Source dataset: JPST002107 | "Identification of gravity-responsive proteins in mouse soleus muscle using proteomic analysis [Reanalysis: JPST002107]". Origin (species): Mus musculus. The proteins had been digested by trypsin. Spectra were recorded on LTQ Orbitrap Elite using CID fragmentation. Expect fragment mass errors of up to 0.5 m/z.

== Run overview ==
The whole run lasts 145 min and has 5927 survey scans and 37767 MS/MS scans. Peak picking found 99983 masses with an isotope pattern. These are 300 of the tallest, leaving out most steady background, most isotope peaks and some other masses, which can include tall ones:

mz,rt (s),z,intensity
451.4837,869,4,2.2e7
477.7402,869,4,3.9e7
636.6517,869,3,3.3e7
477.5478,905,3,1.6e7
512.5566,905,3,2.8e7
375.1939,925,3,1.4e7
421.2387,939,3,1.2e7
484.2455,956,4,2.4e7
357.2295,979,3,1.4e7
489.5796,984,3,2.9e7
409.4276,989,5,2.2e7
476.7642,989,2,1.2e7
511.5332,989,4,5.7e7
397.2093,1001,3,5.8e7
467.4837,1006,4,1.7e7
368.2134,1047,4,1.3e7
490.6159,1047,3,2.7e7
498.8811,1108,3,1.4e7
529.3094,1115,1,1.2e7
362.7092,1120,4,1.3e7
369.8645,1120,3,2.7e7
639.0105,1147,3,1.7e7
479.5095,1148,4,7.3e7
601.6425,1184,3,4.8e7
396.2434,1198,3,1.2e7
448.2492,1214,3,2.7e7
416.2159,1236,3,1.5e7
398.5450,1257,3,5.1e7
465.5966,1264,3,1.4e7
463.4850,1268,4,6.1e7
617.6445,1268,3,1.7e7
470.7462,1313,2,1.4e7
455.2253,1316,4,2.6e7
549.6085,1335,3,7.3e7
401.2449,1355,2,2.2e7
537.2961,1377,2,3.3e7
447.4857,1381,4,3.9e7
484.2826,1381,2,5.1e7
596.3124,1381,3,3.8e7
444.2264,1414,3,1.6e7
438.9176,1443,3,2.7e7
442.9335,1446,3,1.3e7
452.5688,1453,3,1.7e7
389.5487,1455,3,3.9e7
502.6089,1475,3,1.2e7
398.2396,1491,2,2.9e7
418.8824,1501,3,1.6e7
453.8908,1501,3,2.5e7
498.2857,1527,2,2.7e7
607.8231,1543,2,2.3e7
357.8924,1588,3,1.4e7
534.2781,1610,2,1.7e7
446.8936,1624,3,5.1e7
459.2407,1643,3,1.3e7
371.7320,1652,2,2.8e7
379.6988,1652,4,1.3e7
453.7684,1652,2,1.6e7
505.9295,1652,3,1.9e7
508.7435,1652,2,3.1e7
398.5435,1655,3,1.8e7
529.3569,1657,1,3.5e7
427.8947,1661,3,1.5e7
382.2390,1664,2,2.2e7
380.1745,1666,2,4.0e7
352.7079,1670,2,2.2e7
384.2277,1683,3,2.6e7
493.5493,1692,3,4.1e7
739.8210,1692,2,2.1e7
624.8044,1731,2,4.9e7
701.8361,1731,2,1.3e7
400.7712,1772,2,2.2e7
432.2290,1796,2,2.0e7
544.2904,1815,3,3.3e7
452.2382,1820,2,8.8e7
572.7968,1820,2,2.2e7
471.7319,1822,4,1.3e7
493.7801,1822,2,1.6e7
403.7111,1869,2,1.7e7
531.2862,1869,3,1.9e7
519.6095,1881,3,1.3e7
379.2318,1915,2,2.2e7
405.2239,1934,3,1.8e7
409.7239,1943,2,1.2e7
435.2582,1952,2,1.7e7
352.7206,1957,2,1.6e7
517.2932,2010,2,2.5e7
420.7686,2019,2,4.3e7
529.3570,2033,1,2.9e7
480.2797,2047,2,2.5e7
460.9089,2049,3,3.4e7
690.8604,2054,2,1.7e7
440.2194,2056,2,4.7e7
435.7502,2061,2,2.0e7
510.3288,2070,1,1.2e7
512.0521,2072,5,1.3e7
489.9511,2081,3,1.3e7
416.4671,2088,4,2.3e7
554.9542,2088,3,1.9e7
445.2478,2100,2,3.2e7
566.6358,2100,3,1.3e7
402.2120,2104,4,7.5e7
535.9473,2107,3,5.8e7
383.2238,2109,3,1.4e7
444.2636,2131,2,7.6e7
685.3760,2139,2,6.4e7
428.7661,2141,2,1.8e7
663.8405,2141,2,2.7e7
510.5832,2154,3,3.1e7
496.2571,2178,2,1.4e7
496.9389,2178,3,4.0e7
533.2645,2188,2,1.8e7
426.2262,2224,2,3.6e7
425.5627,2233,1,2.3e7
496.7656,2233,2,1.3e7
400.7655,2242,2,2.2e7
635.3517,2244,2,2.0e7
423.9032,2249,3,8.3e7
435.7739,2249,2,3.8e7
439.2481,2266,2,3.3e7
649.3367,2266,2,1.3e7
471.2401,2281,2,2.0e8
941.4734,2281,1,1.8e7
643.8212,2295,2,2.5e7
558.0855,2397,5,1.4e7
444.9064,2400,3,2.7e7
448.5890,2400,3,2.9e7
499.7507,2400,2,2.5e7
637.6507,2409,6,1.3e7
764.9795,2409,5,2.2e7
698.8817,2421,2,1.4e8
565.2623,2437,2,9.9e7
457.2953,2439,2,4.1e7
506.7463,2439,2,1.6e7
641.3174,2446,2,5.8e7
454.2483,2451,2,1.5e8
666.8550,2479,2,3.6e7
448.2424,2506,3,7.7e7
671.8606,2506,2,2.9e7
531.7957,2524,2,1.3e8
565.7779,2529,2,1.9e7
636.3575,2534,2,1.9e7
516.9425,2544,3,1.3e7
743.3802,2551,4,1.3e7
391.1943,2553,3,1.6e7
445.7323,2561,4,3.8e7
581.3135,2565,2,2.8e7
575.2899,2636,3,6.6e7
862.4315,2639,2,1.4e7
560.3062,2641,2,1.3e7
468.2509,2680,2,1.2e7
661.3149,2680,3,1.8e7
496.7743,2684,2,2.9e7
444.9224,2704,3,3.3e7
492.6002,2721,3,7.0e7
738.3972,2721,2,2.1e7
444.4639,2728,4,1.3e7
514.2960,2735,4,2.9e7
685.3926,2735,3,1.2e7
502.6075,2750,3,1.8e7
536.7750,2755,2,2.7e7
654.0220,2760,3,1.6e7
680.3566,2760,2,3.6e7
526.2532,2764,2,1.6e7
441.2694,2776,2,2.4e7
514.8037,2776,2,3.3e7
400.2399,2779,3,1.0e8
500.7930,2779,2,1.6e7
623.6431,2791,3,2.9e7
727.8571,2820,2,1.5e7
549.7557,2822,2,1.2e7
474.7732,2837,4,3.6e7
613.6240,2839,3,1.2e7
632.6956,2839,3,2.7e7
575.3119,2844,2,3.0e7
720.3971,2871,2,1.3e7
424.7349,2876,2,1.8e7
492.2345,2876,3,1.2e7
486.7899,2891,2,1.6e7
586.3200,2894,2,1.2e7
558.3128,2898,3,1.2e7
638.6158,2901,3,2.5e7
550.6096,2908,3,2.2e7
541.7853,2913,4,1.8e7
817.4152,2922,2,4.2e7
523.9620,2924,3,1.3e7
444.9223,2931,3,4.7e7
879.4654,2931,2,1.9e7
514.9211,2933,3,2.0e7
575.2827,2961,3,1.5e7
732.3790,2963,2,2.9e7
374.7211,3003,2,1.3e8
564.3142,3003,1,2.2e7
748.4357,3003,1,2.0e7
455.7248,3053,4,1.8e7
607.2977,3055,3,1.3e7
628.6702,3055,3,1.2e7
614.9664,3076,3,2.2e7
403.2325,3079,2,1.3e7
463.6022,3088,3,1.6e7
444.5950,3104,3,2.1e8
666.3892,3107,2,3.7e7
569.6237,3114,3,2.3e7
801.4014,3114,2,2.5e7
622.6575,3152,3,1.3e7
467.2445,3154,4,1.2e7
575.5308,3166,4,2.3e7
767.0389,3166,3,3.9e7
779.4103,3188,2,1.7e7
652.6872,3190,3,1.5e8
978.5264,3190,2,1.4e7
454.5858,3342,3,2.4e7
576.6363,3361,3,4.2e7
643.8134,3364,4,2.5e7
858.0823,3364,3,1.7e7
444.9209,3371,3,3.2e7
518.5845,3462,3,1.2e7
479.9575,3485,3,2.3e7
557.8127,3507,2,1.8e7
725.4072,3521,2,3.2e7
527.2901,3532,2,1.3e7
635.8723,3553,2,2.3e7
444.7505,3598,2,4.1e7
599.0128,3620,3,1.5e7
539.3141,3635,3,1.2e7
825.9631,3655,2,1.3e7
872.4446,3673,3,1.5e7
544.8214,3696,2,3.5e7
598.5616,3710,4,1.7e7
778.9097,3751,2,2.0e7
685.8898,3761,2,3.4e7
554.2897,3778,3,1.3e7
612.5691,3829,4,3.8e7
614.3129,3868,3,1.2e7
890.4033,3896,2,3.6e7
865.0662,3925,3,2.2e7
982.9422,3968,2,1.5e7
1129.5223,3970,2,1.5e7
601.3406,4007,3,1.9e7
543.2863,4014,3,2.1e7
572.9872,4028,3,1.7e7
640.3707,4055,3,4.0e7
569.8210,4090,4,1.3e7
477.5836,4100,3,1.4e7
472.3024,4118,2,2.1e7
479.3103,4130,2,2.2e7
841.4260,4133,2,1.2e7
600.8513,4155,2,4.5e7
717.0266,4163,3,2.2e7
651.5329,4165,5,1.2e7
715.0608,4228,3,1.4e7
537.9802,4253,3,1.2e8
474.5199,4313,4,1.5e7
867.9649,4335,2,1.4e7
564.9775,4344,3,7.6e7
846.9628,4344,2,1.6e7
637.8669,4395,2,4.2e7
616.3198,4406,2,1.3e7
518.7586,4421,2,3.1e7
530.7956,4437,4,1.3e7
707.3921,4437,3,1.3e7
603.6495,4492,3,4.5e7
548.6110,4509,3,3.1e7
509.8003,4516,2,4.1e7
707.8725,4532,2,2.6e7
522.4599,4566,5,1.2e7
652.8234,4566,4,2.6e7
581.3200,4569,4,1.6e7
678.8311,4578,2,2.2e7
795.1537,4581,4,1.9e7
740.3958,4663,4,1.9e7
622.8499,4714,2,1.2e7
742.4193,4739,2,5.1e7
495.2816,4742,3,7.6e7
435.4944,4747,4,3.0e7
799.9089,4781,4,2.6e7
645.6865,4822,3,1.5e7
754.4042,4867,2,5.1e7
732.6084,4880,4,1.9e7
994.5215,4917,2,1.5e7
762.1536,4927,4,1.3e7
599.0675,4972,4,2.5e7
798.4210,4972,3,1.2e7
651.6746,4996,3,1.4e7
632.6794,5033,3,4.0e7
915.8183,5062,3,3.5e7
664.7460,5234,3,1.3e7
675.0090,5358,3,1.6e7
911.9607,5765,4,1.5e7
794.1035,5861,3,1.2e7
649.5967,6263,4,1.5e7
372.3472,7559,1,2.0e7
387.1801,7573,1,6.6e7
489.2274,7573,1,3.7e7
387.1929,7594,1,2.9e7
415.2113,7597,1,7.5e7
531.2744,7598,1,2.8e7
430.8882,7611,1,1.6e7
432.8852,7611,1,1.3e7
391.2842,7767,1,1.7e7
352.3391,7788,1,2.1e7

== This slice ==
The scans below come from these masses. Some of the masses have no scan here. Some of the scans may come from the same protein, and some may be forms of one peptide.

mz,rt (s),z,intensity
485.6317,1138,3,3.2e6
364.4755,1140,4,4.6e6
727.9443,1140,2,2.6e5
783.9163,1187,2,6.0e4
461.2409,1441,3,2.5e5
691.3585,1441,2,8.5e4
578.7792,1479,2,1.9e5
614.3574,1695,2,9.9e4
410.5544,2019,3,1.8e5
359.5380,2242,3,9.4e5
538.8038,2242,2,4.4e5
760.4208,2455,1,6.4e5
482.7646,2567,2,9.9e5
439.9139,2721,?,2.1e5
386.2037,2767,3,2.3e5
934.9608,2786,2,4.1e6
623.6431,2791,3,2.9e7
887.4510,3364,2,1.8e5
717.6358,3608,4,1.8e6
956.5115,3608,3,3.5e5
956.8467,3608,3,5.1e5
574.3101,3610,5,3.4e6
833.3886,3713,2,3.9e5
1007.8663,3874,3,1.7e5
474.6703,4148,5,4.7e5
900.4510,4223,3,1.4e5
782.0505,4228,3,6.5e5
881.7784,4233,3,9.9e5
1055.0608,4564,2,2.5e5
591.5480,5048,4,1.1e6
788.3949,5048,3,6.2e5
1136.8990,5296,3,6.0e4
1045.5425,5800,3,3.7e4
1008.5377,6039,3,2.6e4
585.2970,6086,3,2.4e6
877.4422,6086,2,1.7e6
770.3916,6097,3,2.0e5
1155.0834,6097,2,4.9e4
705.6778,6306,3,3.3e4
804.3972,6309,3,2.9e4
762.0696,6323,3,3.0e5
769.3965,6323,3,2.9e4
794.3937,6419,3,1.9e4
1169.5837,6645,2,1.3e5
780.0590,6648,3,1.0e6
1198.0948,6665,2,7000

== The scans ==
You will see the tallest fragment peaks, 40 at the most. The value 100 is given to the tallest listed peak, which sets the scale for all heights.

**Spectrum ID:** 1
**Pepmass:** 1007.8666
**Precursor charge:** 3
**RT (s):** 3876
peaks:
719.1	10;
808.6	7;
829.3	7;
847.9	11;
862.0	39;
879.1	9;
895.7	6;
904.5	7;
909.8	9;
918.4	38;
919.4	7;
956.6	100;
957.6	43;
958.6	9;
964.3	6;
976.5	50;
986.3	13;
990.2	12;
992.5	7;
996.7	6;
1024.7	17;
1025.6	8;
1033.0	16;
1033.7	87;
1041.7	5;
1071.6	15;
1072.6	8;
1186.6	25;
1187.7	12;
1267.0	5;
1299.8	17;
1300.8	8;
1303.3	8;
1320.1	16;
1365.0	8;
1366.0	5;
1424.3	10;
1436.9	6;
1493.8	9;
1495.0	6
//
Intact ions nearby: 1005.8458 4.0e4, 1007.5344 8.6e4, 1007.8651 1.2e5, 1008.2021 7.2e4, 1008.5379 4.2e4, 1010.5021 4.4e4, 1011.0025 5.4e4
Interpreted peaks:
y8 956.6
y8 iso1 957.6
b15++ 862.0
b16++ 918.4
y10 1186.6
y11 1299.8
b9 1024.7
y9 1071.6
y17-H2O++ 990.2
y10 iso1 1187.7
y22+++ 847.9
y12++ 719.1
y13 1493.8
b9 iso1 1025.6
b12 1365.0
y9 iso1 1072.6
y11 iso1 1300.8
y14++ 829.3
b7 808.6
y12 1436.9
y13 iso1 1495.0
b8 895.7
a9 996.7
b12 iso1 1366.0
Candidates, best first:
1. LNRPLTLSEKIVYGHLDDPANQEIER selected as M+1 (0.50)
2. LN[Deamidated]RPLTLSEKIVYGHLDDPANQEIER (0.10)
3. something unlisted (0.40)
From: Aconitate hydratase, mitochondrial (Aco2, Q99KI0), if the peptide is right

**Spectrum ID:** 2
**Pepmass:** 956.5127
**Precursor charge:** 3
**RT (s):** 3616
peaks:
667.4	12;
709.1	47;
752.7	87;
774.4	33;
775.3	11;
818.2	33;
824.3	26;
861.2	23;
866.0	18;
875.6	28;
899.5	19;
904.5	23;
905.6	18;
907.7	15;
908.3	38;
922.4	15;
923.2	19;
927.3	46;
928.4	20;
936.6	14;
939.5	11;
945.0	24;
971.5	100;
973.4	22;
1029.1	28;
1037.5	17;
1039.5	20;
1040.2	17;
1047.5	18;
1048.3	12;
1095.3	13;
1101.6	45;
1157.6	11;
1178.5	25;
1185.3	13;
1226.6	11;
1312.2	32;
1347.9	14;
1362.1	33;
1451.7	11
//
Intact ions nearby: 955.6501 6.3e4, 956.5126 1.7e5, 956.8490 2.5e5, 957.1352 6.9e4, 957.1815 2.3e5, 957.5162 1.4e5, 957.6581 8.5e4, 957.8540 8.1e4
Interpreted peaks:
y12++ 709.1
b23+++ 908.3
b20+++ or y20+++ 818.2
b22++ 1312.2
b19++ 1178.5
y16++ or b16-H2O++ 973.4
y17++ 1037.5
b6 667.4
b12 1451.7
b20++ or y20++ 1226.6
y19++ or y10-H2O 1157.6
Candidates, best first:
1. ASEEHLKQHYIDLKDRPFFPGLVK (0.90)
From: Nucleoside diphosphate kinase B (Nme2, Q01768)

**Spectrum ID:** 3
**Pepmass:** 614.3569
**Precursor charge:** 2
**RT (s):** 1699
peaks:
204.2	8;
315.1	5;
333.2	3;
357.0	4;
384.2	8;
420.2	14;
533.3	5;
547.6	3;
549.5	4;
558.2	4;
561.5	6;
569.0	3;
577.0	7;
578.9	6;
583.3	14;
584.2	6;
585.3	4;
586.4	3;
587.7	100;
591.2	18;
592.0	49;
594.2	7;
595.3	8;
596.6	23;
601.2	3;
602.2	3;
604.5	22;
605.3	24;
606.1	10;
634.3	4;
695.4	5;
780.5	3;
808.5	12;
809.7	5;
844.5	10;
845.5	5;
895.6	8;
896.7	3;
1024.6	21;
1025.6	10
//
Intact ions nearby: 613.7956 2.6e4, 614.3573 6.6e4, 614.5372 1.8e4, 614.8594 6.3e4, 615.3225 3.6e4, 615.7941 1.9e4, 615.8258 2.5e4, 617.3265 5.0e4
Interpreted peaks: nothing assigned
Candidates, best first: not identified

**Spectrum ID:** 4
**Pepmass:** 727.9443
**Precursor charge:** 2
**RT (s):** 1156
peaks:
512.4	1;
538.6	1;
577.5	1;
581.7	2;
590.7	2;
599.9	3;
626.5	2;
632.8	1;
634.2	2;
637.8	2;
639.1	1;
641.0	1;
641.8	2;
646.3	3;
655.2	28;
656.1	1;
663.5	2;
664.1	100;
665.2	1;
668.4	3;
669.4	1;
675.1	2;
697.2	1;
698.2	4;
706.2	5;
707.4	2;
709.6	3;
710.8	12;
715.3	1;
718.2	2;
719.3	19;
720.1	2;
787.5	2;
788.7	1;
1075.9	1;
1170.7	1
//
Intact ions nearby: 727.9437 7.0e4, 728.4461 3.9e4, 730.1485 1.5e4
Interpreted peaks:
y11++ 664.1
b11++ or y11-H2O++ 655.2
p-H2O++ 719.3
b5 668.4
y7 787.5
b5 iso1 669.4
Candidates, best first:
1. KRLNRPLTLSEK (0.99)
From: Aconitate hydratase, mitochondrial (Aco2, Q99KI0)

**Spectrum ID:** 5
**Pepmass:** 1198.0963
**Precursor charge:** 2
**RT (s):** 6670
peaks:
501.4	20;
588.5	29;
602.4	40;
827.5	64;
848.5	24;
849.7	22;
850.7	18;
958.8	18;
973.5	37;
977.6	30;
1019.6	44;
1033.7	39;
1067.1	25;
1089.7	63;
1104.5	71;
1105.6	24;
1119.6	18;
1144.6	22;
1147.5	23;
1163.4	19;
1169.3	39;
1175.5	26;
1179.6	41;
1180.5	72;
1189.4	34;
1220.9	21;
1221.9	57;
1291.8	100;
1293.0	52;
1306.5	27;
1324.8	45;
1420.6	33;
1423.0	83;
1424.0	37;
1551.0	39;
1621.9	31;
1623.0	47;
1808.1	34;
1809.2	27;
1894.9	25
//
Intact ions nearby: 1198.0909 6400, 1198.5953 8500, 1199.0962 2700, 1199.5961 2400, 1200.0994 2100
Interpreted peaks:
y12 1291.8
y13 1423.0
b10 1104.5
b8-H2O 827.5
y10 1089.7
b5 602.4
y14 1551.0
b9 973.5
y13 iso1 1424.0
b16 1808.1
p-H2O++ 1189.4
y15 1621.9
y6 588.5
b12 1306.5
b16 iso1 1809.2
b11 1175.5
b17 1894.9
b10 iso1 1105.6
y8 848.5
a11 1147.5
y11 1220.9
y5 501.4
y9-H2O 958.8
Candidates, best first:
1. [Carbamidomethyl]-VAMQDATAQMAMLQFISSGLPK (0.35)
2. something unlisted (0.65)
From: Aconitate hydratase, mitochondrial (Aco2, Q99KI0), if the peptide is right

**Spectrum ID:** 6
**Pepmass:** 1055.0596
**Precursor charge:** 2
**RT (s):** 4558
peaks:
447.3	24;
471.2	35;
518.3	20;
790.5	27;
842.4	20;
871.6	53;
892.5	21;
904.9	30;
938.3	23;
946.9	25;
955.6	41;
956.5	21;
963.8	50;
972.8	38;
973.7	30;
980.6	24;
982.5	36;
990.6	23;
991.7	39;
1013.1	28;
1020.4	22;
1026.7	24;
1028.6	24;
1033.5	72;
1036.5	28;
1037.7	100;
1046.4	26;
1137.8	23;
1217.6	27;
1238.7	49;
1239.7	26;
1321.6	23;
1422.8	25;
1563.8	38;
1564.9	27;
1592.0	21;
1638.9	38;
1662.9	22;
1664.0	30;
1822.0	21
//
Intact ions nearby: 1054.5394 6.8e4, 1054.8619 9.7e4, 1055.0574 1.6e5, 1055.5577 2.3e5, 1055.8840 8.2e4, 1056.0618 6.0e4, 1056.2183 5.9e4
Interpreted peaks:
b8 955.6
y15 1638.9
b4 471.2
b9-H2O 1036.5
b10 1217.6
y5 447.3
b14 1662.9
b8 iso1 956.5
y9 892.5
y6 518.3
Candidates, best first:
1. RAKDINQEVYNFLATAGAK (0.90)
From: Aconitate hydratase, mitochondrial (Aco2, Q99KI0)

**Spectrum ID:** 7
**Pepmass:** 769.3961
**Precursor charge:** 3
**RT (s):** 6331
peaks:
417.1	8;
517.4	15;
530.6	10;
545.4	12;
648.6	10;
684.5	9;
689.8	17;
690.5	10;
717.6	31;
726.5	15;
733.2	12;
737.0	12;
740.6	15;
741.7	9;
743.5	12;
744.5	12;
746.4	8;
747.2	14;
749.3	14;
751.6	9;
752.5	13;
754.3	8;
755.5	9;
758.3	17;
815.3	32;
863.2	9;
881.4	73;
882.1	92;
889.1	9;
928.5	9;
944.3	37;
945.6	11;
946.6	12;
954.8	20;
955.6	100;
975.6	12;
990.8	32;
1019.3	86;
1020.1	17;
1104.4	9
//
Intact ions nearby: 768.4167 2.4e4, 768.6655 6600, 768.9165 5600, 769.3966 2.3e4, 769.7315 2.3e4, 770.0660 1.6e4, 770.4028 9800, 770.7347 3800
Interpreted peaks:
y18++ 1019.3
y15++ 881.4
y17++ 990.8
y7 815.3
y12++ 717.6
y6 758.3
b13++ 689.8
a6 517.4
b6 545.4
b8 743.5
b18++ 945.6
b17++ 889.1
y8 928.5
y20++ 1104.4
b14++ 746.4
y3 417.1
Candidates, best first:
1. VGIGAFPTEQINEIGDLLQNR plus a sodium ion in place of a proton (+21.982 Da), site not determined (0.90)
From: Adenylosuccinate synthetase isozyme 1 (Adss1, P28650)

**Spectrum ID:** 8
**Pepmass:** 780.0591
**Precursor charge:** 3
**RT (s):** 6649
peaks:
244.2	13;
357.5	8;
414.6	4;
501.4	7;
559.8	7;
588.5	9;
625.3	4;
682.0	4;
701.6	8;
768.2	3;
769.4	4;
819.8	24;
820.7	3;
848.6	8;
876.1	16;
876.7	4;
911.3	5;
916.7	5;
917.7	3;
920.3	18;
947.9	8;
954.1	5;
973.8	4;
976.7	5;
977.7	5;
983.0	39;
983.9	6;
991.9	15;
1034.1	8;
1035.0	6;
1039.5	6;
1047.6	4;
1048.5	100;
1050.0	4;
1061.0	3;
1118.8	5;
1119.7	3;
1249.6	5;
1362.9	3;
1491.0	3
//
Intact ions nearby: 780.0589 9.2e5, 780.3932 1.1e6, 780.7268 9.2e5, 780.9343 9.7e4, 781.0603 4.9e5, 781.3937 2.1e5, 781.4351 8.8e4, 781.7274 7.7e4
Interpreted peaks:
b15++ 819.8
b16++ 876.1
b19++ 991.9
y2 244.2
y6 588.5
y7 701.6
y3 357.5
y8 848.6
y5 501.4
b11++ 559.8
b9 916.7
b12 1249.6
b18-H2O++ 954.1
b11 1118.8
y9 976.7
b13++ 682.0
y4 414.6
b12++ 625.3
b10 1047.6
b11 iso1 1119.7
b9 iso1 917.7
b13 1362.9
b14 1491.0
Candidates, best first:
1. VAMQDATAQMAMLQFISSGLPK (0.99)
From: Aconitate hydratase, mitochondrial (Aco2, Q99KI0)

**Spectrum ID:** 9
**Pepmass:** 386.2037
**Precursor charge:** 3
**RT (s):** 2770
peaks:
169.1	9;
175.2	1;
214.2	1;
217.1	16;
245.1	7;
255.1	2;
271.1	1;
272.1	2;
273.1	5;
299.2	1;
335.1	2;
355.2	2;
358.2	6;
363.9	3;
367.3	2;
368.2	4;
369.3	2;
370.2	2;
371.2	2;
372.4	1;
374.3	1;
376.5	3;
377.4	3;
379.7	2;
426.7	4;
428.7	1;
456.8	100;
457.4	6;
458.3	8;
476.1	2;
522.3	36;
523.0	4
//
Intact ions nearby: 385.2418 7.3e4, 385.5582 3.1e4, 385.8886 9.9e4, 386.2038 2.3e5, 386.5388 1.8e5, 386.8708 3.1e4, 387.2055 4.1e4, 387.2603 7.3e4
Interpreted peaks: nothing assigned
Candidates, best first: unassigned

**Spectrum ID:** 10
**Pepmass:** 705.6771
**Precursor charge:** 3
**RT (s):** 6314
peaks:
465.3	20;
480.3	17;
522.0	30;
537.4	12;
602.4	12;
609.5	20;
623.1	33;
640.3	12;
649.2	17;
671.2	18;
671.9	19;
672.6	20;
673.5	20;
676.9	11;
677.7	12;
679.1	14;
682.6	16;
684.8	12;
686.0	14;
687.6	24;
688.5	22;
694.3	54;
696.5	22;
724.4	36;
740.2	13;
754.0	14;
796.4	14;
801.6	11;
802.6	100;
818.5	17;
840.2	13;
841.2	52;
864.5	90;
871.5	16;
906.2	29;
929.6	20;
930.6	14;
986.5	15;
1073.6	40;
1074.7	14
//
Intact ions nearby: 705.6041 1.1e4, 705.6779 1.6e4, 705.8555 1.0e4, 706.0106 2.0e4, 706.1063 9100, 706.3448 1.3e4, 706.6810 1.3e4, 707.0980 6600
Interpreted peaks:
y9 1073.6
y6 724.4
b11++ 623.1
b9++ 522.0
b12-H2O++ 687.6
b12++ 696.5
b8++ 465.3
y5 609.5
b8 929.6
a6 673.5
b14++ 818.5
y4 480.3
y7 871.5
y8 986.5
b13++ 754.0
b8 iso1 930.6
y9 iso1 1074.7
y9++ 537.4
Candidates, best first:
1. TGLRIC[Carbamidomethyl]DLLSDFDEFSAR (0.90)
From: Adenylosuccinate synthetase isozyme 1 (Adss1, P28650)

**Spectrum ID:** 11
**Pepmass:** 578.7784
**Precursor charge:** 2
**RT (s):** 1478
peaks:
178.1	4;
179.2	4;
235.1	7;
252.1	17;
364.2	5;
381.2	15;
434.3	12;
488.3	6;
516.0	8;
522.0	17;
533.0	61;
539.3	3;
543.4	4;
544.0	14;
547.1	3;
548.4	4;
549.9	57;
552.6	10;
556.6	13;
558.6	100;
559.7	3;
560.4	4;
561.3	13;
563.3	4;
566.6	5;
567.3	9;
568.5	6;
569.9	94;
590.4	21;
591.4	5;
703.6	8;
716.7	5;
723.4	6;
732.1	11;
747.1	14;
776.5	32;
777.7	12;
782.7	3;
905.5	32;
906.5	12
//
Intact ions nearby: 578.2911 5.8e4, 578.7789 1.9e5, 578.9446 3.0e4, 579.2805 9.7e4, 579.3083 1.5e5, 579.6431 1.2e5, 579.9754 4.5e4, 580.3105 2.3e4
Interpreted peaks:
p-H2O++ 569.9
y7 776.5
y8 905.5
y6 590.4
b2 252.1
y9++ 522.0
b3 381.2
y8 iso1 906.5
y4 434.3
b4 567.3
b2-NH3 235.1
b6 723.4
b3-NH3 364.2
y6 iso1 591.4
a4 539.3
Candidates, best first:
1. [Carbamidomethyl]-GHEWGVTTGR (0.50)
2. GH[Carbamidomethyl]EWGVTTGR (0.25)
3. something unlisted (0.25)
From: Adenylosuccinate synthetase isozyme 1 (Adss1, P28650), if the peptide is right

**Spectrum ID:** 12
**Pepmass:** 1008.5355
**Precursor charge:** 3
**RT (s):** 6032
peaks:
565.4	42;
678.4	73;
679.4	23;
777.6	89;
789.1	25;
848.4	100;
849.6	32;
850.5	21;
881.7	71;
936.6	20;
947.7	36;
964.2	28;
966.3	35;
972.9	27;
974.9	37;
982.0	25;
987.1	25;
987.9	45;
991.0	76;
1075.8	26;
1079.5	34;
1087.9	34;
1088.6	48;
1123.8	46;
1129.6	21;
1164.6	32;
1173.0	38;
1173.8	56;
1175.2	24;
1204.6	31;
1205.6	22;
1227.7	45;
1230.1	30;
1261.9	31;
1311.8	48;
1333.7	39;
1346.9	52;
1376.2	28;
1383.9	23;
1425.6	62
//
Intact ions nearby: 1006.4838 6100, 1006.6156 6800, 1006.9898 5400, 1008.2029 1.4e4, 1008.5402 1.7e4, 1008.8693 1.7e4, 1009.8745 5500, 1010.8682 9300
Interpreted peaks:
y8 848.4
y7 777.6
y6 678.4
y16++ 881.7
b26++ 1425.6
b21++ 1173.8
b19++ 1088.6
b23++ 1311.8
y22++ 1227.7
y5 565.4
y12 1333.7
b17++ 974.9
y9 947.7
y8 iso1 849.6
y11 1204.6
b22++ 1230.1
y10 1075.8
y6 iso1 679.4
y11 iso1 1205.6
Candidates, best first:
1. LTELLKQ[Deamidated]GQYSPM[Oxidation]AIEEQVAVIYAGVR (0.35)
2. LTELLKQGQ[Deamidated]YSPM[Oxidation]AIEEQVAVIYAGVR (0.35)
3. LTELLKQGQYSPM[Oxidation]AIEEQVAVIYAGVR selected as M+1 (0.20)
From: ATP synthase F(1) complex subunit alpha, mitochondrial (Atp5f1a, Q03265)

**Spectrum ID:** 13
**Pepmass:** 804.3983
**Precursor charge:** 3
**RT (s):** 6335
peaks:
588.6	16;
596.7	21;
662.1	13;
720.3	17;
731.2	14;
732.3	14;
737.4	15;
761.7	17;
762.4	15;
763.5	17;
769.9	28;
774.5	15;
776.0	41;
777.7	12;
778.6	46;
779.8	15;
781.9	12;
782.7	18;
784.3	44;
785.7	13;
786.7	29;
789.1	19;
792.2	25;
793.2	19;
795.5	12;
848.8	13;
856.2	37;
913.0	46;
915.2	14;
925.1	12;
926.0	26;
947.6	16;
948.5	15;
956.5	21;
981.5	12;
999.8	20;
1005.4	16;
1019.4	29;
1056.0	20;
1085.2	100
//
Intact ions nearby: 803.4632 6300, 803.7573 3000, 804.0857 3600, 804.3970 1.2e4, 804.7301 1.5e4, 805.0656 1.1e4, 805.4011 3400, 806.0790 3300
Interpreted peaks:
y14++ 784.3
b15++ 856.2
b12++ 662.1
Candidates, best first:
1. [Carbamidomethyl]-VAMQDATAQM[Oxidation]AMLQFISSGLPK (0.20)
2. VAM[Carbamidomethyl]QDATAQMAM[Oxidation]LQFISSGLPK (0.05)
3. something unlisted (0.75)
From: Aconitate hydratase, mitochondrial (Aco2, Q99KI0), if the peptide is right

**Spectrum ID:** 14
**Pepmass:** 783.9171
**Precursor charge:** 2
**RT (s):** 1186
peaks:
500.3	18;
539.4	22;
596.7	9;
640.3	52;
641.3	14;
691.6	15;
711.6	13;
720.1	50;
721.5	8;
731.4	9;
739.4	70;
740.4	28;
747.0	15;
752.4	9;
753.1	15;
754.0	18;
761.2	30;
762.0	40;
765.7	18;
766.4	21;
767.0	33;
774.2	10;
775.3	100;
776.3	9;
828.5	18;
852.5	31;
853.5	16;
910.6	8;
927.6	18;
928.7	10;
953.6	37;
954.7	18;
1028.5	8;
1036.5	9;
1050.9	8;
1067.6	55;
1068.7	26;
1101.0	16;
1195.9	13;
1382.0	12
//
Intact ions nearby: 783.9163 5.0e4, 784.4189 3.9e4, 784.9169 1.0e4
Interpreted peaks:
p-H2O++ 775.3
y6 739.4
y9 1067.6
y5 640.3
y8 953.6
y7 852.5
y6 iso1 740.4
y9 iso1 1068.7
y4 539.4
b8 927.6
b4 500.3
y8 iso1 954.7
b7 828.5
y7 iso1 853.5
y12++ 691.6
y5 iso1 641.3
b8 iso1 928.7
y6-H2O 721.5
b8-NH3 910.6
Candidates, best first:
1. [Carbamidomethyl]-KGEKNTIVTSYNR (0.30)
2. KGE[Carbamidomethyl]KNTIVTSYNR (0.20)
3. K[Carbamidomethyl]GEKNTIVTSYNR (0.10)
4. KGEK[Carbamidomethyl]NTIVTSYNR (0.10)
5. something unlisted (0.30)
From: Aconitate hydratase, mitochondrial (Aco2, Q99KI0), if the peptide is right

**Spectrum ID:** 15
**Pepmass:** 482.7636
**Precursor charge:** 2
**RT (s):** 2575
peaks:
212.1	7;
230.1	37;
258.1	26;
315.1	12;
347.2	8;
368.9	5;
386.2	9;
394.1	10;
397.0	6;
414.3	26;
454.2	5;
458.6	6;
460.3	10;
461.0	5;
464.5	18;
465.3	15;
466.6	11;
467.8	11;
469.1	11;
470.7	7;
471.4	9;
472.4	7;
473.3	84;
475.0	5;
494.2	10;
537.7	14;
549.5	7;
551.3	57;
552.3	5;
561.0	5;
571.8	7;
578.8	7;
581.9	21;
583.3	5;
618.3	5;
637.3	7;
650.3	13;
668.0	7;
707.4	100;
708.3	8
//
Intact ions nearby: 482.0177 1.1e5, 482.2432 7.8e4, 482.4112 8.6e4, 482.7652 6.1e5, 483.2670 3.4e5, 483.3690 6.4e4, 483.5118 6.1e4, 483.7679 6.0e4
Interpreted peaks:
y7 707.4
p-H2O++ 473.3
y5 551.3
a2 230.1
b4 414.3
b2 258.1
y6 650.3
b3 315.1
y4 494.2
a4 386.2
y7 iso1 708.3
y3 347.2
y5 iso1 552.3
b6 618.3
Candidates, best first:
1. [Carbamidomethyl]-SLGVGFATR (0.70)
2. something unlisted (0.30)
From: Fatty acid-binding protein, heart (Fabp3, P11404), if the peptide is right

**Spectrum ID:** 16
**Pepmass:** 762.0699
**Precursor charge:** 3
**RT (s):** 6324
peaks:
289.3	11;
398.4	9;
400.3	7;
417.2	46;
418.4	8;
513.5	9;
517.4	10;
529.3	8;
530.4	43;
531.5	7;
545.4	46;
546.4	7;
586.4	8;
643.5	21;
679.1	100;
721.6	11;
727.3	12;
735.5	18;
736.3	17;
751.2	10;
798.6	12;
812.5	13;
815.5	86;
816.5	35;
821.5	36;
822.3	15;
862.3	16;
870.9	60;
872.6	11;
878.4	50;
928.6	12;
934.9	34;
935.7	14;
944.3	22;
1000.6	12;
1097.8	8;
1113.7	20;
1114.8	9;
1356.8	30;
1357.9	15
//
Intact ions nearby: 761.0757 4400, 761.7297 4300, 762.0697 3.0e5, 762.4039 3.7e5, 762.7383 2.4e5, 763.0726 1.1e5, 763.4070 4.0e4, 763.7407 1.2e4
Against scan 7, this peptide measures about 21.98 Da lighter. Shared peaks include that scan's b6, y3, y7 and y8. Moved by the same mass, divided by the ion's charge: that scan's b13++ to 679.1, b14++ to 735.5, b17++ to 878.4, b18++ to 934.9, y15++ to 870.9.
Interpreted peaks:
b13++ 679.1
y7 815.5
y15++ 870.9
b17++ 878.4
y3 417.2
b6 545.4
y4 530.4
b16++ 821.5
y7 iso1 816.5
b18++ 934.9
b13 1356.8
y16++ 944.3
y5 643.5
b11 1113.7
b14++ 735.5
b13 iso1 1357.9
b16-H2O++ 812.5
b10 1000.6
y8 928.6
b9 872.6
y2 289.3
a6 517.4
b11 iso1 1114.8
b5 398.4
y9++ 529.3
y3 iso1 418.4
y10++ 586.4
b6 iso1 546.4
y4 iso1 531.5
y3-NH3 400.3
Candidates, best first:
1. VGIGAFPTEQINEIGDLLQNR (0.99)
From: Adenylosuccinate synthetase isozyme 1 (Adss1, P28650)

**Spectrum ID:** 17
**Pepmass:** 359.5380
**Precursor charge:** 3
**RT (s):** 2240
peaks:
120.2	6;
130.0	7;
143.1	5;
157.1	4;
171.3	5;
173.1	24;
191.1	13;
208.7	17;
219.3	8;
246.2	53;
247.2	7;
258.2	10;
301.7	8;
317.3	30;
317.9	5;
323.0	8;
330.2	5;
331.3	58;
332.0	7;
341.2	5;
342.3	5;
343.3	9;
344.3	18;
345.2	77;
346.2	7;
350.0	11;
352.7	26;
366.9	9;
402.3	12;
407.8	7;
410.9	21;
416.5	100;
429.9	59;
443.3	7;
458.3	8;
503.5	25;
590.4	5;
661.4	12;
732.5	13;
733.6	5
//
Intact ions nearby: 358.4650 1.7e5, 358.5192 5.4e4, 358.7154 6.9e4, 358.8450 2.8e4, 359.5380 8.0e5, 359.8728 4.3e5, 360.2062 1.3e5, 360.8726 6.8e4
Interpreted peaks:
y4 416.5
y3 345.2
y7++ or b6++ 331.3
b4 503.5
b3++ or y4++ 208.7
b7 732.5
y7 or b6 661.4
b8++ 402.3
b7++ 366.9
b7 iso1 733.6
y1-H2O 157.1
Candidates, best first:
1. RMKSGTAAVR (0.98)
From: Isoform 2 of Phosphatase and actin regulator 3 (Phactr3, Q8BYK5-2)

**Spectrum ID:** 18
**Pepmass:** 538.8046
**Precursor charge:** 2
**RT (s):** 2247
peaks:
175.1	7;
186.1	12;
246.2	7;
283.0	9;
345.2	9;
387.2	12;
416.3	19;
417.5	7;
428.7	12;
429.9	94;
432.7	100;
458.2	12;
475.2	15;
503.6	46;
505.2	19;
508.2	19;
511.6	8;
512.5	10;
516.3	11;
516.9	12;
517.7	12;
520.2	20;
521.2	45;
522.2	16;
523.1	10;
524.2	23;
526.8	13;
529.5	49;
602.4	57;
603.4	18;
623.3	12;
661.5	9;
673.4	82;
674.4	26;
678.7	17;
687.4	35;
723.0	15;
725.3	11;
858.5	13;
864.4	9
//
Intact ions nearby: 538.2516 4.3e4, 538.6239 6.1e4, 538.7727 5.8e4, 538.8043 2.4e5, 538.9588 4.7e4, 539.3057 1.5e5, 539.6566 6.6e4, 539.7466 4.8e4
Interpreted peaks: nothing assigned
Candidates, best first: unidentified

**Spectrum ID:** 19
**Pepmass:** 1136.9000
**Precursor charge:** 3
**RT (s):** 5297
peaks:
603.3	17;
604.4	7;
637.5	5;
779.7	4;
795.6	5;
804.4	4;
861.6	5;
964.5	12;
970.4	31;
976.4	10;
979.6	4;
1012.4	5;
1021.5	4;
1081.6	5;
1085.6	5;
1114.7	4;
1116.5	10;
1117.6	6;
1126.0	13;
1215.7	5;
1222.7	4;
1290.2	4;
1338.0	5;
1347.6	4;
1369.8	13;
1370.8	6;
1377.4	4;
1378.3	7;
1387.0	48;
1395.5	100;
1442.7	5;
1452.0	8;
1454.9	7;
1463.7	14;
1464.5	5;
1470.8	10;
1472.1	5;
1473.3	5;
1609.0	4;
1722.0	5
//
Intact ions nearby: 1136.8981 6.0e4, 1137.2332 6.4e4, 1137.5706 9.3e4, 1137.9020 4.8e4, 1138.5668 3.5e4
Interpreted peaks:
b24++ 1387.0
b17++ or y24+++ 970.4
y10 1369.8
y24-H2O+++ 964.5
y11 1470.8
y24++ 1454.9
y10 iso1 1370.8
b21++ 1215.7
y4 637.5
y13 1722.0
y22++ 1338.0
y17++ 1081.6
b27-H2O++ 1609.0
y9 1222.7
y7 979.6
y12++ 804.4
y23-H2O++ 1377.4
Candidates, best first:
1. C[Carbamidomethyl]VIKHPNGTQ[Ammonia-loss]ETILLNHTFNETQIEWFR (0.20)
2. C[Carbamidomethyl]VIKHPN[Ammonia-loss]GTQETILLNHTFNETQIEWFR (0.10)
3. something unlisted (0.70)
From: Aconitate hydratase, mitochondrial (Aco2, Q99KI0), if the peptide is right

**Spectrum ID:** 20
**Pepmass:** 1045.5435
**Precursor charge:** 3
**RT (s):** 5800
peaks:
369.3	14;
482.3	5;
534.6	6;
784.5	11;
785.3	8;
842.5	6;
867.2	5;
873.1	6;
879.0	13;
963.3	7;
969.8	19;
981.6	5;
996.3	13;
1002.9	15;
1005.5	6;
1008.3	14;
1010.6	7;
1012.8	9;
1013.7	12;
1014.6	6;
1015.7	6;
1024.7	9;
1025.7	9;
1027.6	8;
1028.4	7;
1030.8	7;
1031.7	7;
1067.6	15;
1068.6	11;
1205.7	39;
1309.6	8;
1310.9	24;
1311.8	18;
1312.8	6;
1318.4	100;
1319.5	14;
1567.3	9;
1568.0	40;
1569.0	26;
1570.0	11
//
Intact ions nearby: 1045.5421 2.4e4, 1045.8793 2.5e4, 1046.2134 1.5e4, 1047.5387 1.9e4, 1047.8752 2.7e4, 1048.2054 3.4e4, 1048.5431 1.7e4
Interpreted peaks:
y13 1568.0
y13 iso1 1569.0
y11 1310.9
y11 iso1 1311.8
y23+++ 879.0
b19-H2O++ 996.3
y8 1013.7
b15++ or y13++ 784.5
y8 iso1 1014.6
a10 981.6
Candidates, best first:
1. [Carbamyl]-ADASIPKPGEEKEATPC[Carbamidomethyl]PSILQLEELLR (0.20)
2. ADASIPKPGEEK[Carbamyl]EATPC[Carbamidomethyl]PSILQLEELLR (0.10)
3. something unlisted (0.70)
From: Dual specificity protein phosphatase 13A (Dusp13a, Q6B8I0), if the peptide is right

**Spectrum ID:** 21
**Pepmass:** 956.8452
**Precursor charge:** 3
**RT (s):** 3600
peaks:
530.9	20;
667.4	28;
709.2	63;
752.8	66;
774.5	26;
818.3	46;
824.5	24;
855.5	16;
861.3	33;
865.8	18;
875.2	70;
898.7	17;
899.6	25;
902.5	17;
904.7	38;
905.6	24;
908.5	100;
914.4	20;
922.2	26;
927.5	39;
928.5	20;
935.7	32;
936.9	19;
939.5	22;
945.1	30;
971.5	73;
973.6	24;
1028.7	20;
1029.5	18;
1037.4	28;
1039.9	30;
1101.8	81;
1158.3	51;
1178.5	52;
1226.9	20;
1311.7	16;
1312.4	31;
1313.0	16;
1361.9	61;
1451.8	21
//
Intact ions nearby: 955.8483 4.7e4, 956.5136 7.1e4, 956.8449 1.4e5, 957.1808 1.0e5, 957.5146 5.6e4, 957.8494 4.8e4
Interpreted peaks: nothing assigned
Candidates, best first: no reliable match

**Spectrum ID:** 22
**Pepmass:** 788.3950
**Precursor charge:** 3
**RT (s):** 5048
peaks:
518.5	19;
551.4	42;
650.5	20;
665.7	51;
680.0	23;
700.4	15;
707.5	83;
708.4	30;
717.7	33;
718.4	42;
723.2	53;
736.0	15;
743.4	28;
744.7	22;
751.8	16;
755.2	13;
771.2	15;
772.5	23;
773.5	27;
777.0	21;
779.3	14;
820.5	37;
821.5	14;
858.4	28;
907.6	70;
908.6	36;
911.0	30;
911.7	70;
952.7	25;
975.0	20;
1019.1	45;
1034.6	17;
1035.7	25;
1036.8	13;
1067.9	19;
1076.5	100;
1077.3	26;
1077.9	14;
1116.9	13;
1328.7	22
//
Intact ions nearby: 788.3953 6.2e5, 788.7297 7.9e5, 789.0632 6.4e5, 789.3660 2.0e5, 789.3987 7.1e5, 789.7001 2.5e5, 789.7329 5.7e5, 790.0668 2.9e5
Interpreted peaks:
y19++ 1076.5
y7 707.5
y9 907.6
y13++ 723.2
y12++ 665.7
y5 551.4
y8 820.5
y9 iso1 908.6
y19+++ 717.7
y16++ 911.0
y7 iso1 708.4
y10 1035.7
b13++ 772.5
b11 1328.7
y17++ 975.0
y6 650.5
y10++ 518.5
b9 1034.6
y8 iso1 821.5
y10 iso1 1036.8
y20-H2O++ 1116.9
Candidates, best first:
1. LVDSKNFDDYMKSLGVGFATR (0.99)
From: Fatty acid-binding protein, heart (Fabp3, P11404)

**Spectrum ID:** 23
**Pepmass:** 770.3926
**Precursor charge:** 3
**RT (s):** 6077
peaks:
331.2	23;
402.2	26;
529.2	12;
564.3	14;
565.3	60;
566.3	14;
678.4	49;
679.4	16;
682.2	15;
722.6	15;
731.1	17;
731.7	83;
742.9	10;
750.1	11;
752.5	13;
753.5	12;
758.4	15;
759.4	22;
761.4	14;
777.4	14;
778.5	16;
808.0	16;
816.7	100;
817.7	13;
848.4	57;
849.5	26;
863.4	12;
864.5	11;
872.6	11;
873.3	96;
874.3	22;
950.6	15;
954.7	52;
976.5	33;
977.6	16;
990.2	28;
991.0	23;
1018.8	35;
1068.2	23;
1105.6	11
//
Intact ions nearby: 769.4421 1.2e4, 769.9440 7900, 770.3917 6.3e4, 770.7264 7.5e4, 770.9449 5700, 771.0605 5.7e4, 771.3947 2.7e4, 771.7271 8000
Interpreted peaks:
b15++ 816.7
y16++ or b16++ 873.3
b13++ 731.7
y5 565.3
y8 848.4
b17++ 954.7
y6 678.4
b19++ 1018.8
b9 976.5
b18++ 990.2
y8 iso1 849.5
y4 402.2
b20++ 1068.2
y3 331.2
y14++ or y7-H2O 759.4
y6 iso1 679.4
b9 iso1 977.6
b5 564.3
y7 777.4
y5 iso1 566.3
b8 863.4
b10 1105.6
Candidates, best first:
1. QGQYSPMAIEEQVAVIYAGVR (0.99)
From: ATP synthase F(1) complex subunit alpha, mitochondrial (Atp5f1a, Q03265)

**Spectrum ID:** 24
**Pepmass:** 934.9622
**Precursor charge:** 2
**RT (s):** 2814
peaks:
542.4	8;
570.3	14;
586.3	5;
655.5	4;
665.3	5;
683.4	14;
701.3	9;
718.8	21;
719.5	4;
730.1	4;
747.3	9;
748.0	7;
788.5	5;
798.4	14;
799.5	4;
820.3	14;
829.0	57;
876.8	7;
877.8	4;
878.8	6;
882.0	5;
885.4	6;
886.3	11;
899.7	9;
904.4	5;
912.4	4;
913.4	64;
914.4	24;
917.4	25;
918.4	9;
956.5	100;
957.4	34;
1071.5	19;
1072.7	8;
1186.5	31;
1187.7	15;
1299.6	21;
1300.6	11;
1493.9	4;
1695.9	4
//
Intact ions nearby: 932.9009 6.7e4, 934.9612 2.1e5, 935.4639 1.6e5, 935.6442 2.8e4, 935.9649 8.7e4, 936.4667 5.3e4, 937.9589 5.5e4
Interpreted peaks:
y8 956.5
b8 913.4
y14++ 829.0
y8 iso1 957.4
y10 1186.5
b8 iso1 914.4
y12++ 718.8
y11 1299.6
y9 1071.5
y10 iso1 1187.7
b7 798.4
b6 683.4
b5 570.3
y11 iso1 1300.6
y13++ 747.3
y9 iso1 1072.7
a5 542.4
a8 885.4
y6 788.5
b6-H2O 665.3
a6 655.5
y13 1493.9
b7 iso1 799.5
Candidates, best first:
1. IVYGHLDDPANQEIER (0.99)
From: Aconitate hydratase, mitochondrial (Aco2, Q99KI0)

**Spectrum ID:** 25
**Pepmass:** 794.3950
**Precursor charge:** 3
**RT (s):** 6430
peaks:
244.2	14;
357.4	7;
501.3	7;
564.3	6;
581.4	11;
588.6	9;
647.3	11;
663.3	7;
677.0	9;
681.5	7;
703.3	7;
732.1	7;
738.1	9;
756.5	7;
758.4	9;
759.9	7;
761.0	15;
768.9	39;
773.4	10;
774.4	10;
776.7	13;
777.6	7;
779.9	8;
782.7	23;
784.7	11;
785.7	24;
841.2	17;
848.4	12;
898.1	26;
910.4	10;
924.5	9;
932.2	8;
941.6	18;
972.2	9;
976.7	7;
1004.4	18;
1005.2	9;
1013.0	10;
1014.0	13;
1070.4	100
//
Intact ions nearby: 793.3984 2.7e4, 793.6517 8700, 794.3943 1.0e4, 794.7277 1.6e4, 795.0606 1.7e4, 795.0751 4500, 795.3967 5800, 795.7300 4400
Interpreted peaks:
b15++ 841.2
y2 244.2
y8 848.4
b11++ 581.4
b19++ 1013.0
b14-H2O++ 758.4
b17-H2O++ 932.2
y9 976.7
y5 501.3
y3 357.4
Candidates, best first:
1. [Carbamyl]-VAMQDATAQMAMLQFISSGLPK (0.30)
2. something unlisted (0.70)
From: Aconitate hydratase, mitochondrial (Aco2, Q99KI0), if the peptide is right

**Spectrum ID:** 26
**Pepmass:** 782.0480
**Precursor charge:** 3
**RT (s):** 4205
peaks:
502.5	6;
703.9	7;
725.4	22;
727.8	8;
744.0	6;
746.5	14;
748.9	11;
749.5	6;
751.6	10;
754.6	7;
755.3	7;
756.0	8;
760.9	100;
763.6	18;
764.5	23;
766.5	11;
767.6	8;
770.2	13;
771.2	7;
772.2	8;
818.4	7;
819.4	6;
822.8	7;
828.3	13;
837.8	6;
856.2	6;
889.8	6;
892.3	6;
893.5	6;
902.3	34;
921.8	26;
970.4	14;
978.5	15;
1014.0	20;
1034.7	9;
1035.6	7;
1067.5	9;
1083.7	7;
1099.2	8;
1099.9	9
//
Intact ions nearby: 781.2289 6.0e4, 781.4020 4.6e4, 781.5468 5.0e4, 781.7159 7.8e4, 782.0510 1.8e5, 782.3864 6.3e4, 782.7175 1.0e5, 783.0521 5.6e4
Interpreted peaks: nothing assigned
Candidates, best first: no confident match

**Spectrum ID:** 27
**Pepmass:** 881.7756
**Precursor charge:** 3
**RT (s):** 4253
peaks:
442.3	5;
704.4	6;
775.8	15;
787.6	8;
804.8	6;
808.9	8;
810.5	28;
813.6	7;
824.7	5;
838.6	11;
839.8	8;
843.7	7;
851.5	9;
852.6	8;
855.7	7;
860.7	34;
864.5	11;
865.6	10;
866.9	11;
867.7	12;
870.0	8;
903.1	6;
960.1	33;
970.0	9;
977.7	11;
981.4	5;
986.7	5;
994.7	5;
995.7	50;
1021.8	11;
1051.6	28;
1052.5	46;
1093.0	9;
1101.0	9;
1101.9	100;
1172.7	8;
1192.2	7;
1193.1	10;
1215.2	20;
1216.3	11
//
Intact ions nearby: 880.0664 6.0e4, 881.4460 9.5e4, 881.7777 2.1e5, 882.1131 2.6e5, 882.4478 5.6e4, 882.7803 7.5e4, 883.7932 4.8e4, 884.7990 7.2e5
Interpreted peaks:
y19++ 1101.9
y17++ 995.7
y18++ or b11-H2O 1052.5
y16++ 960.1
y22+++ 810.5
y22++ 1215.2
y14++ 867.7
y13++ 787.6
y23+++ 843.7
y15++ 903.1
b5 442.3
y17-H2O++ 986.7
Candidates, best first:
1. DVGGIVLANAC[Carbamidomethyl]GPC[Carbamidomethyl]IGQ[Deamidated]WDRKDIK (0.35)
2. DVGGIVLANAC[Carbamidomethyl]GPC[Carbamidomethyl]IGQWDR[Deamidated]KDIK (0.30)
3. something unlisted (0.35)
From: Aconitate hydratase, mitochondrial (Aco2, Q99KI0), if the peptide is right

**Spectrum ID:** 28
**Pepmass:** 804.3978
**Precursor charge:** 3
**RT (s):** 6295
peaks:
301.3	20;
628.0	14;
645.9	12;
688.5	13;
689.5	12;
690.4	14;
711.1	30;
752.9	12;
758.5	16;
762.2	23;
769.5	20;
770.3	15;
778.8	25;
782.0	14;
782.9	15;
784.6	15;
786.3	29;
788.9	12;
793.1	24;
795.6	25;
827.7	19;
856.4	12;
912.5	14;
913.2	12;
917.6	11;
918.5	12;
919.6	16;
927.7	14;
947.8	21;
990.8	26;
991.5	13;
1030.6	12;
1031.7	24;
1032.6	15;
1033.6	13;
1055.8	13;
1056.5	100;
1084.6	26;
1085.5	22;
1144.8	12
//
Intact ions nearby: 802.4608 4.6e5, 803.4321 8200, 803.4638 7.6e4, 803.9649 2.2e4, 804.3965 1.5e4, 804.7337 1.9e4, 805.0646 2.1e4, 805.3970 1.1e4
Interpreted peaks: nothing assigned
Candidates, best first: no confident match

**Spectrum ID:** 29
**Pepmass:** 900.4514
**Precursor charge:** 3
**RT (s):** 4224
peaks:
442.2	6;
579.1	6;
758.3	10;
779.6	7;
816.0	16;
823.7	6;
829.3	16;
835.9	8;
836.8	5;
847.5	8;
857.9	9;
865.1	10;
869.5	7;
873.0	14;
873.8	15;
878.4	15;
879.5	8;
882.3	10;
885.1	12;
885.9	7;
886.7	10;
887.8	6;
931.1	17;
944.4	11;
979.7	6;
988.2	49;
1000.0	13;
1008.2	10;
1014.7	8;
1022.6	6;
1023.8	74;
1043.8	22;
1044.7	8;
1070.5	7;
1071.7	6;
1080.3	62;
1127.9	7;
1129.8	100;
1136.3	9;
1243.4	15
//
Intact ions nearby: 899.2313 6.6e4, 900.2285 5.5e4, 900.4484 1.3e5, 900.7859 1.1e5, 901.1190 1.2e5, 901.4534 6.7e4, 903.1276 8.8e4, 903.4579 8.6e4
Interpreted peaks:
y19++ 1129.8
y17++ 1023.8
y18++ 1080.3
y16++ 988.2
y15++ 931.1
y22+++ 829.3
y22++ 1243.4
y17-H2O++ 1014.7
b5 442.2
Candidates, best first:
1. DVGGIVLANAC[Carbamidomethyl]GPC[Carbamidomethyl]IGQWDRK[Carbamidomethyl]DIK (0.15)
2. DVGGIVLANAC[Carbamidomethyl]GPC[Carbamidomethyl]IGQWD[Carbamidomethyl]RKDIK (0.05)
3. DVGGIVLANAC[Carbamidomethyl]GPC[Carbamidomethyl]IGQWDRKD[Carbamidomethyl]IK (0.05)
4. something unlisted (0.75)
From: Aconitate hydratase, mitochondrial (Aco2, Q99KI0), if the peptide is right

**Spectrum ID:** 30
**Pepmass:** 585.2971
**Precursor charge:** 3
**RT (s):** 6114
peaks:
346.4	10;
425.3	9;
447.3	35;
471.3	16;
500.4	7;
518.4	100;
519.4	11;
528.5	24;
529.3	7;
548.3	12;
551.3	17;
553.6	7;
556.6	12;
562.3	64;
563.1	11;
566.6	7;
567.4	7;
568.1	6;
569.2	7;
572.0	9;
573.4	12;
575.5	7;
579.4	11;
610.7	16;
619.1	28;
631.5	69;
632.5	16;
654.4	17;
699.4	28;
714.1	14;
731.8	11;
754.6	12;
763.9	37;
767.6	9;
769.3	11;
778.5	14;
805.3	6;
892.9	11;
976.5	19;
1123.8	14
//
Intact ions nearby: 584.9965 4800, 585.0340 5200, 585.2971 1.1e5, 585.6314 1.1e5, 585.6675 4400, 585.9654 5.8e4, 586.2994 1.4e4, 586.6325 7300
Interpreted peaks:
y6 518.4
y7 631.5
b9++ 562.3
y14++ 763.9
y5 447.3
b10++ 619.1
b6 699.4
y10++ 528.5
b8 976.5
b11++ 654.4
b4 471.3
y7 iso1 632.5
y8 778.5
y14-H2O++ 754.6
y6 iso1 519.4
b14++ 769.3
p-H2O+++ 579.4
y4 346.4
y6-H2O 500.4
Candidates, best first:
1. DINQEVYNFLATAGAK (0.99)
From: Aconitate hydratase, mitochondrial (Aco2, Q99KI0)

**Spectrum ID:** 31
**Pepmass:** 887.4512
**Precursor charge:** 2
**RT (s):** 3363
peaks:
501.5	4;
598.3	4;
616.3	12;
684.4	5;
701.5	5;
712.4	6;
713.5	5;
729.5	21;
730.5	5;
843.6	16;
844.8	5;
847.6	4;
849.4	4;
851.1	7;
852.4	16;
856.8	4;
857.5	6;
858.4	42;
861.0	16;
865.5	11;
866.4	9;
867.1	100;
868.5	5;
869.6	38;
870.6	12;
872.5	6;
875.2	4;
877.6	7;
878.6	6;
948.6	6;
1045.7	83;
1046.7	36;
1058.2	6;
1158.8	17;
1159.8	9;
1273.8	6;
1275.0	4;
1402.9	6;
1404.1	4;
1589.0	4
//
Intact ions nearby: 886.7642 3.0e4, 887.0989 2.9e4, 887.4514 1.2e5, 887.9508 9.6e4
Interpreted peaks:
y9 1045.7
y9 iso1 1046.7
b5 729.5
y10 1158.8
b4 616.3
y10 iso1 1159.8
y8 948.6
y12 1402.9
y11 1273.8
b5-NH3 712.4
a5 701.5
b5 iso1 730.5
y13 1589.0
y12 iso1 1404.1
b3 501.5
b4-H2O 598.3
Candidates, best first:
1. [Carbamidomethyl]-KWEDLPPQAQSYVR (0.45)
2. K[Carbamidomethyl]WEDLPPQAQSYVR (0.40)
3. something unlisted (0.15)
From: Adenylosuccinate synthetase isozyme 1 (Adss1, P28650)

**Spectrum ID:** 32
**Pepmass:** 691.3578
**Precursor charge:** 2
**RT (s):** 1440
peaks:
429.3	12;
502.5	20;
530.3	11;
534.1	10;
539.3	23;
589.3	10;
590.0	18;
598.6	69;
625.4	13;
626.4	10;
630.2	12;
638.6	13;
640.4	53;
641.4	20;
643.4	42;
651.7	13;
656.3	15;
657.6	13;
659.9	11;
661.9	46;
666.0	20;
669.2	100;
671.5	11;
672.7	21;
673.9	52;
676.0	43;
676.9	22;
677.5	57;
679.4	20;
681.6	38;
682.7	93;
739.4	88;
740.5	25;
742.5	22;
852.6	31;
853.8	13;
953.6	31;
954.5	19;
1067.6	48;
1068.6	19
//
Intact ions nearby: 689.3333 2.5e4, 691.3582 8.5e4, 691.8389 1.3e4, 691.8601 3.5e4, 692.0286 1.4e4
Interpreted peaks:
p-H2O++ 682.7
y6 739.4
y10++ 598.6
y5 640.4
y9 1067.6
b6 643.4
y7 852.6
y8 953.6
y6 iso1 740.5
y4 539.3
b7 742.5
y5 iso1 641.4
y9 iso1 1068.6
y8 iso1 954.5
b6-H2O 625.4
b4 429.3
b5 530.3
Candidates, best first:
1. GEKNTIVTSYNR (0.99)
From: Aconitate hydratase, mitochondrial (Aco2, Q99KI0)

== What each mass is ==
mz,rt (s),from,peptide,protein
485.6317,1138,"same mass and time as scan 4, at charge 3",KRLNRPLTLSEK,Aco2
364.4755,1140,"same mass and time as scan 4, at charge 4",KRLNRPLTLSEK,Aco2
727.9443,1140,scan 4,KRLNRPLTLSEK,Aco2
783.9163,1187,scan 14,[Carbamidomethyl]-KGEKNTIVTSYNR (only a guess),"Aco2, if the peptide is right"
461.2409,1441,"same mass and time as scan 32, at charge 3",GEKNTIVTSYNR,Aco2
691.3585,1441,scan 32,GEKNTIVTSYNR,Aco2
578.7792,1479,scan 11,[Carbamidomethyl]-GHEWGVTTGR (only a guess),"Adss1, if the peptide is right"
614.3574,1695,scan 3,not assigned,-
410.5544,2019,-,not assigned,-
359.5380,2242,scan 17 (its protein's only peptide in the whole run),RMKSGTAAVR,Phactr3 (rests on one peptide)
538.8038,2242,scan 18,not assigned,-
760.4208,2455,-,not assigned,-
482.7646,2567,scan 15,[Carbamidomethyl]-SLGVGFATR (uncertain),"Fabp3, if the peptide is right"
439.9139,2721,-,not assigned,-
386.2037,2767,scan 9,not assigned,-
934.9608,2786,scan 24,IVYGHLDDPANQEIER,Aco2
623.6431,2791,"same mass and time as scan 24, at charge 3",IVYGHLDDPANQEIER,Aco2
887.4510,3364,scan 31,[Carbamidomethyl]-KWEDLPPQAQSYVR (site uncertain),Adss1
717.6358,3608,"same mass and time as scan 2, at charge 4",ASEEHLKQHYIDLKDRPFFPGLVK,Nme2
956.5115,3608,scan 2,ASEEHLKQHYIDLKDRPFFPGLVK,Nme2
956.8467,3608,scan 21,not assigned,-
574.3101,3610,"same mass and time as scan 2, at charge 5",ASEEHLKQHYIDLKDRPFFPGLVK,Nme2
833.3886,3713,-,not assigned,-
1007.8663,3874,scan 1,LNRPLTLSEKIVYGHLDDPANQEIER selected as M+1 (uncertain),"Aco2, if the peptide is right"
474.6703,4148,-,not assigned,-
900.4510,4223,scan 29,DVGGIVLANAC[Carbamidomethyl]GPC[Carbamidomethyl]IGQWDRK[Carbamidomethyl]DIK (only a guess),"Aco2, if the peptide is right"
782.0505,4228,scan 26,not assigned,-
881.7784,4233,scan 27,DVGGIVLANAC[Carbamidomethyl]GPC[Carbamidomethyl]IGQ[Deamidated]WDRKDIK (only a guess),"Aco2, if the peptide is right"
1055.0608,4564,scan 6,RAKDINQEVYNFLATAGAK,Aco2
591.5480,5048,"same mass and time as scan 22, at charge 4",LVDSKNFDDYMKSLGVGFATR,Fabp3
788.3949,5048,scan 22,LVDSKNFDDYMKSLGVGFATR,Fabp3
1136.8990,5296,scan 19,C[Carbamidomethyl]VIKHPNGTQ[Ammonia-loss]ETILLNHTFNETQIEWFR (only a guess),"Aco2, if the peptide is right"
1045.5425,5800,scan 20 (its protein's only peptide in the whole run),[Carbamyl]-ADASIPKPGEEKEATPC[Carbamidomethyl]PSILQLEELLR (only a guess),"Dusp13a, if the peptide is right (rests on one peptide)"
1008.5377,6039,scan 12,LTELLKQ[Deamidated]GQYSPM[Oxidation]AIEEQVAVIYAGVR (modification uncertain),Atp5f1a
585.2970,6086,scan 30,DINQEVYNFLATAGAK,Aco2
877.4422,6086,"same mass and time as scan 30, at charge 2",DINQEVYNFLATAGAK,Aco2
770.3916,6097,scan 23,QGQYSPMAIEEQVAVIYAGVR,Atp5f1a
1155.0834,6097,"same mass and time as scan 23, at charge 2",QGQYSPMAIEEQVAVIYAGVR,Atp5f1a
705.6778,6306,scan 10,TGLRIC[Carbamidomethyl]DLLSDFDEFSAR,Adss1
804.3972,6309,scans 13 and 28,[Carbamidomethyl]-VAMQDATAQM[Oxidation]AMLQFISSGLPK (only a guess),"Aco2, if the peptide is right"
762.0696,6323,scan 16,VGIGAFPTEQINEIGDLLQNR,Adss1
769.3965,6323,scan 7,VGIGAFPTEQINEIGDLLQNR with a sodium ion in place of a proton (+21.982 Da); the site is not settled,Adss1
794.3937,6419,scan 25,[Carbamyl]-VAMQDATAQMAMLQFISSGLPK (only a guess),"Aco2, if the peptide is right"
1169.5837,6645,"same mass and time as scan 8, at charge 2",VAMQDATAQMAMLQFISSGLPK,Aco2
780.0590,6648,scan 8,VAMQDATAQMAMLQFISSGLPK,Aco2
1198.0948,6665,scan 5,[Carbamidomethyl]-VAMQDATAQMAMLQFISSGLPK (only a guess),"Aco2, if the peptide is right"

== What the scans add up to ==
- Scans 4, 6, 8, 24, 30 and 32: 6 peptides of Aconitate hydratase, mitochondrial (Aco2, Q99KI0). These scans cover residues 57-84, 96-117, 142-160 and 463-474 of its 780 residues. Scans 1, 5, 13, 14, 19, 25, 27 and 29 may belong here too.
- Scans 7, 10, 16 and 31: 3 peptides of Adenylosuccinate synthetase isozyme 1 (Adss1, P28650). These scans cover residues 178-195, 305-325 and 418-431 of its 457 residues. Scan 11 may belong here too.
- Scans 12 and 23: 2 peptides of ATP synthase F(1) complex subunit alpha, mitochondrial (Atp5f1a, Q03265). These scans cover residues 467-493 of its 553 residues.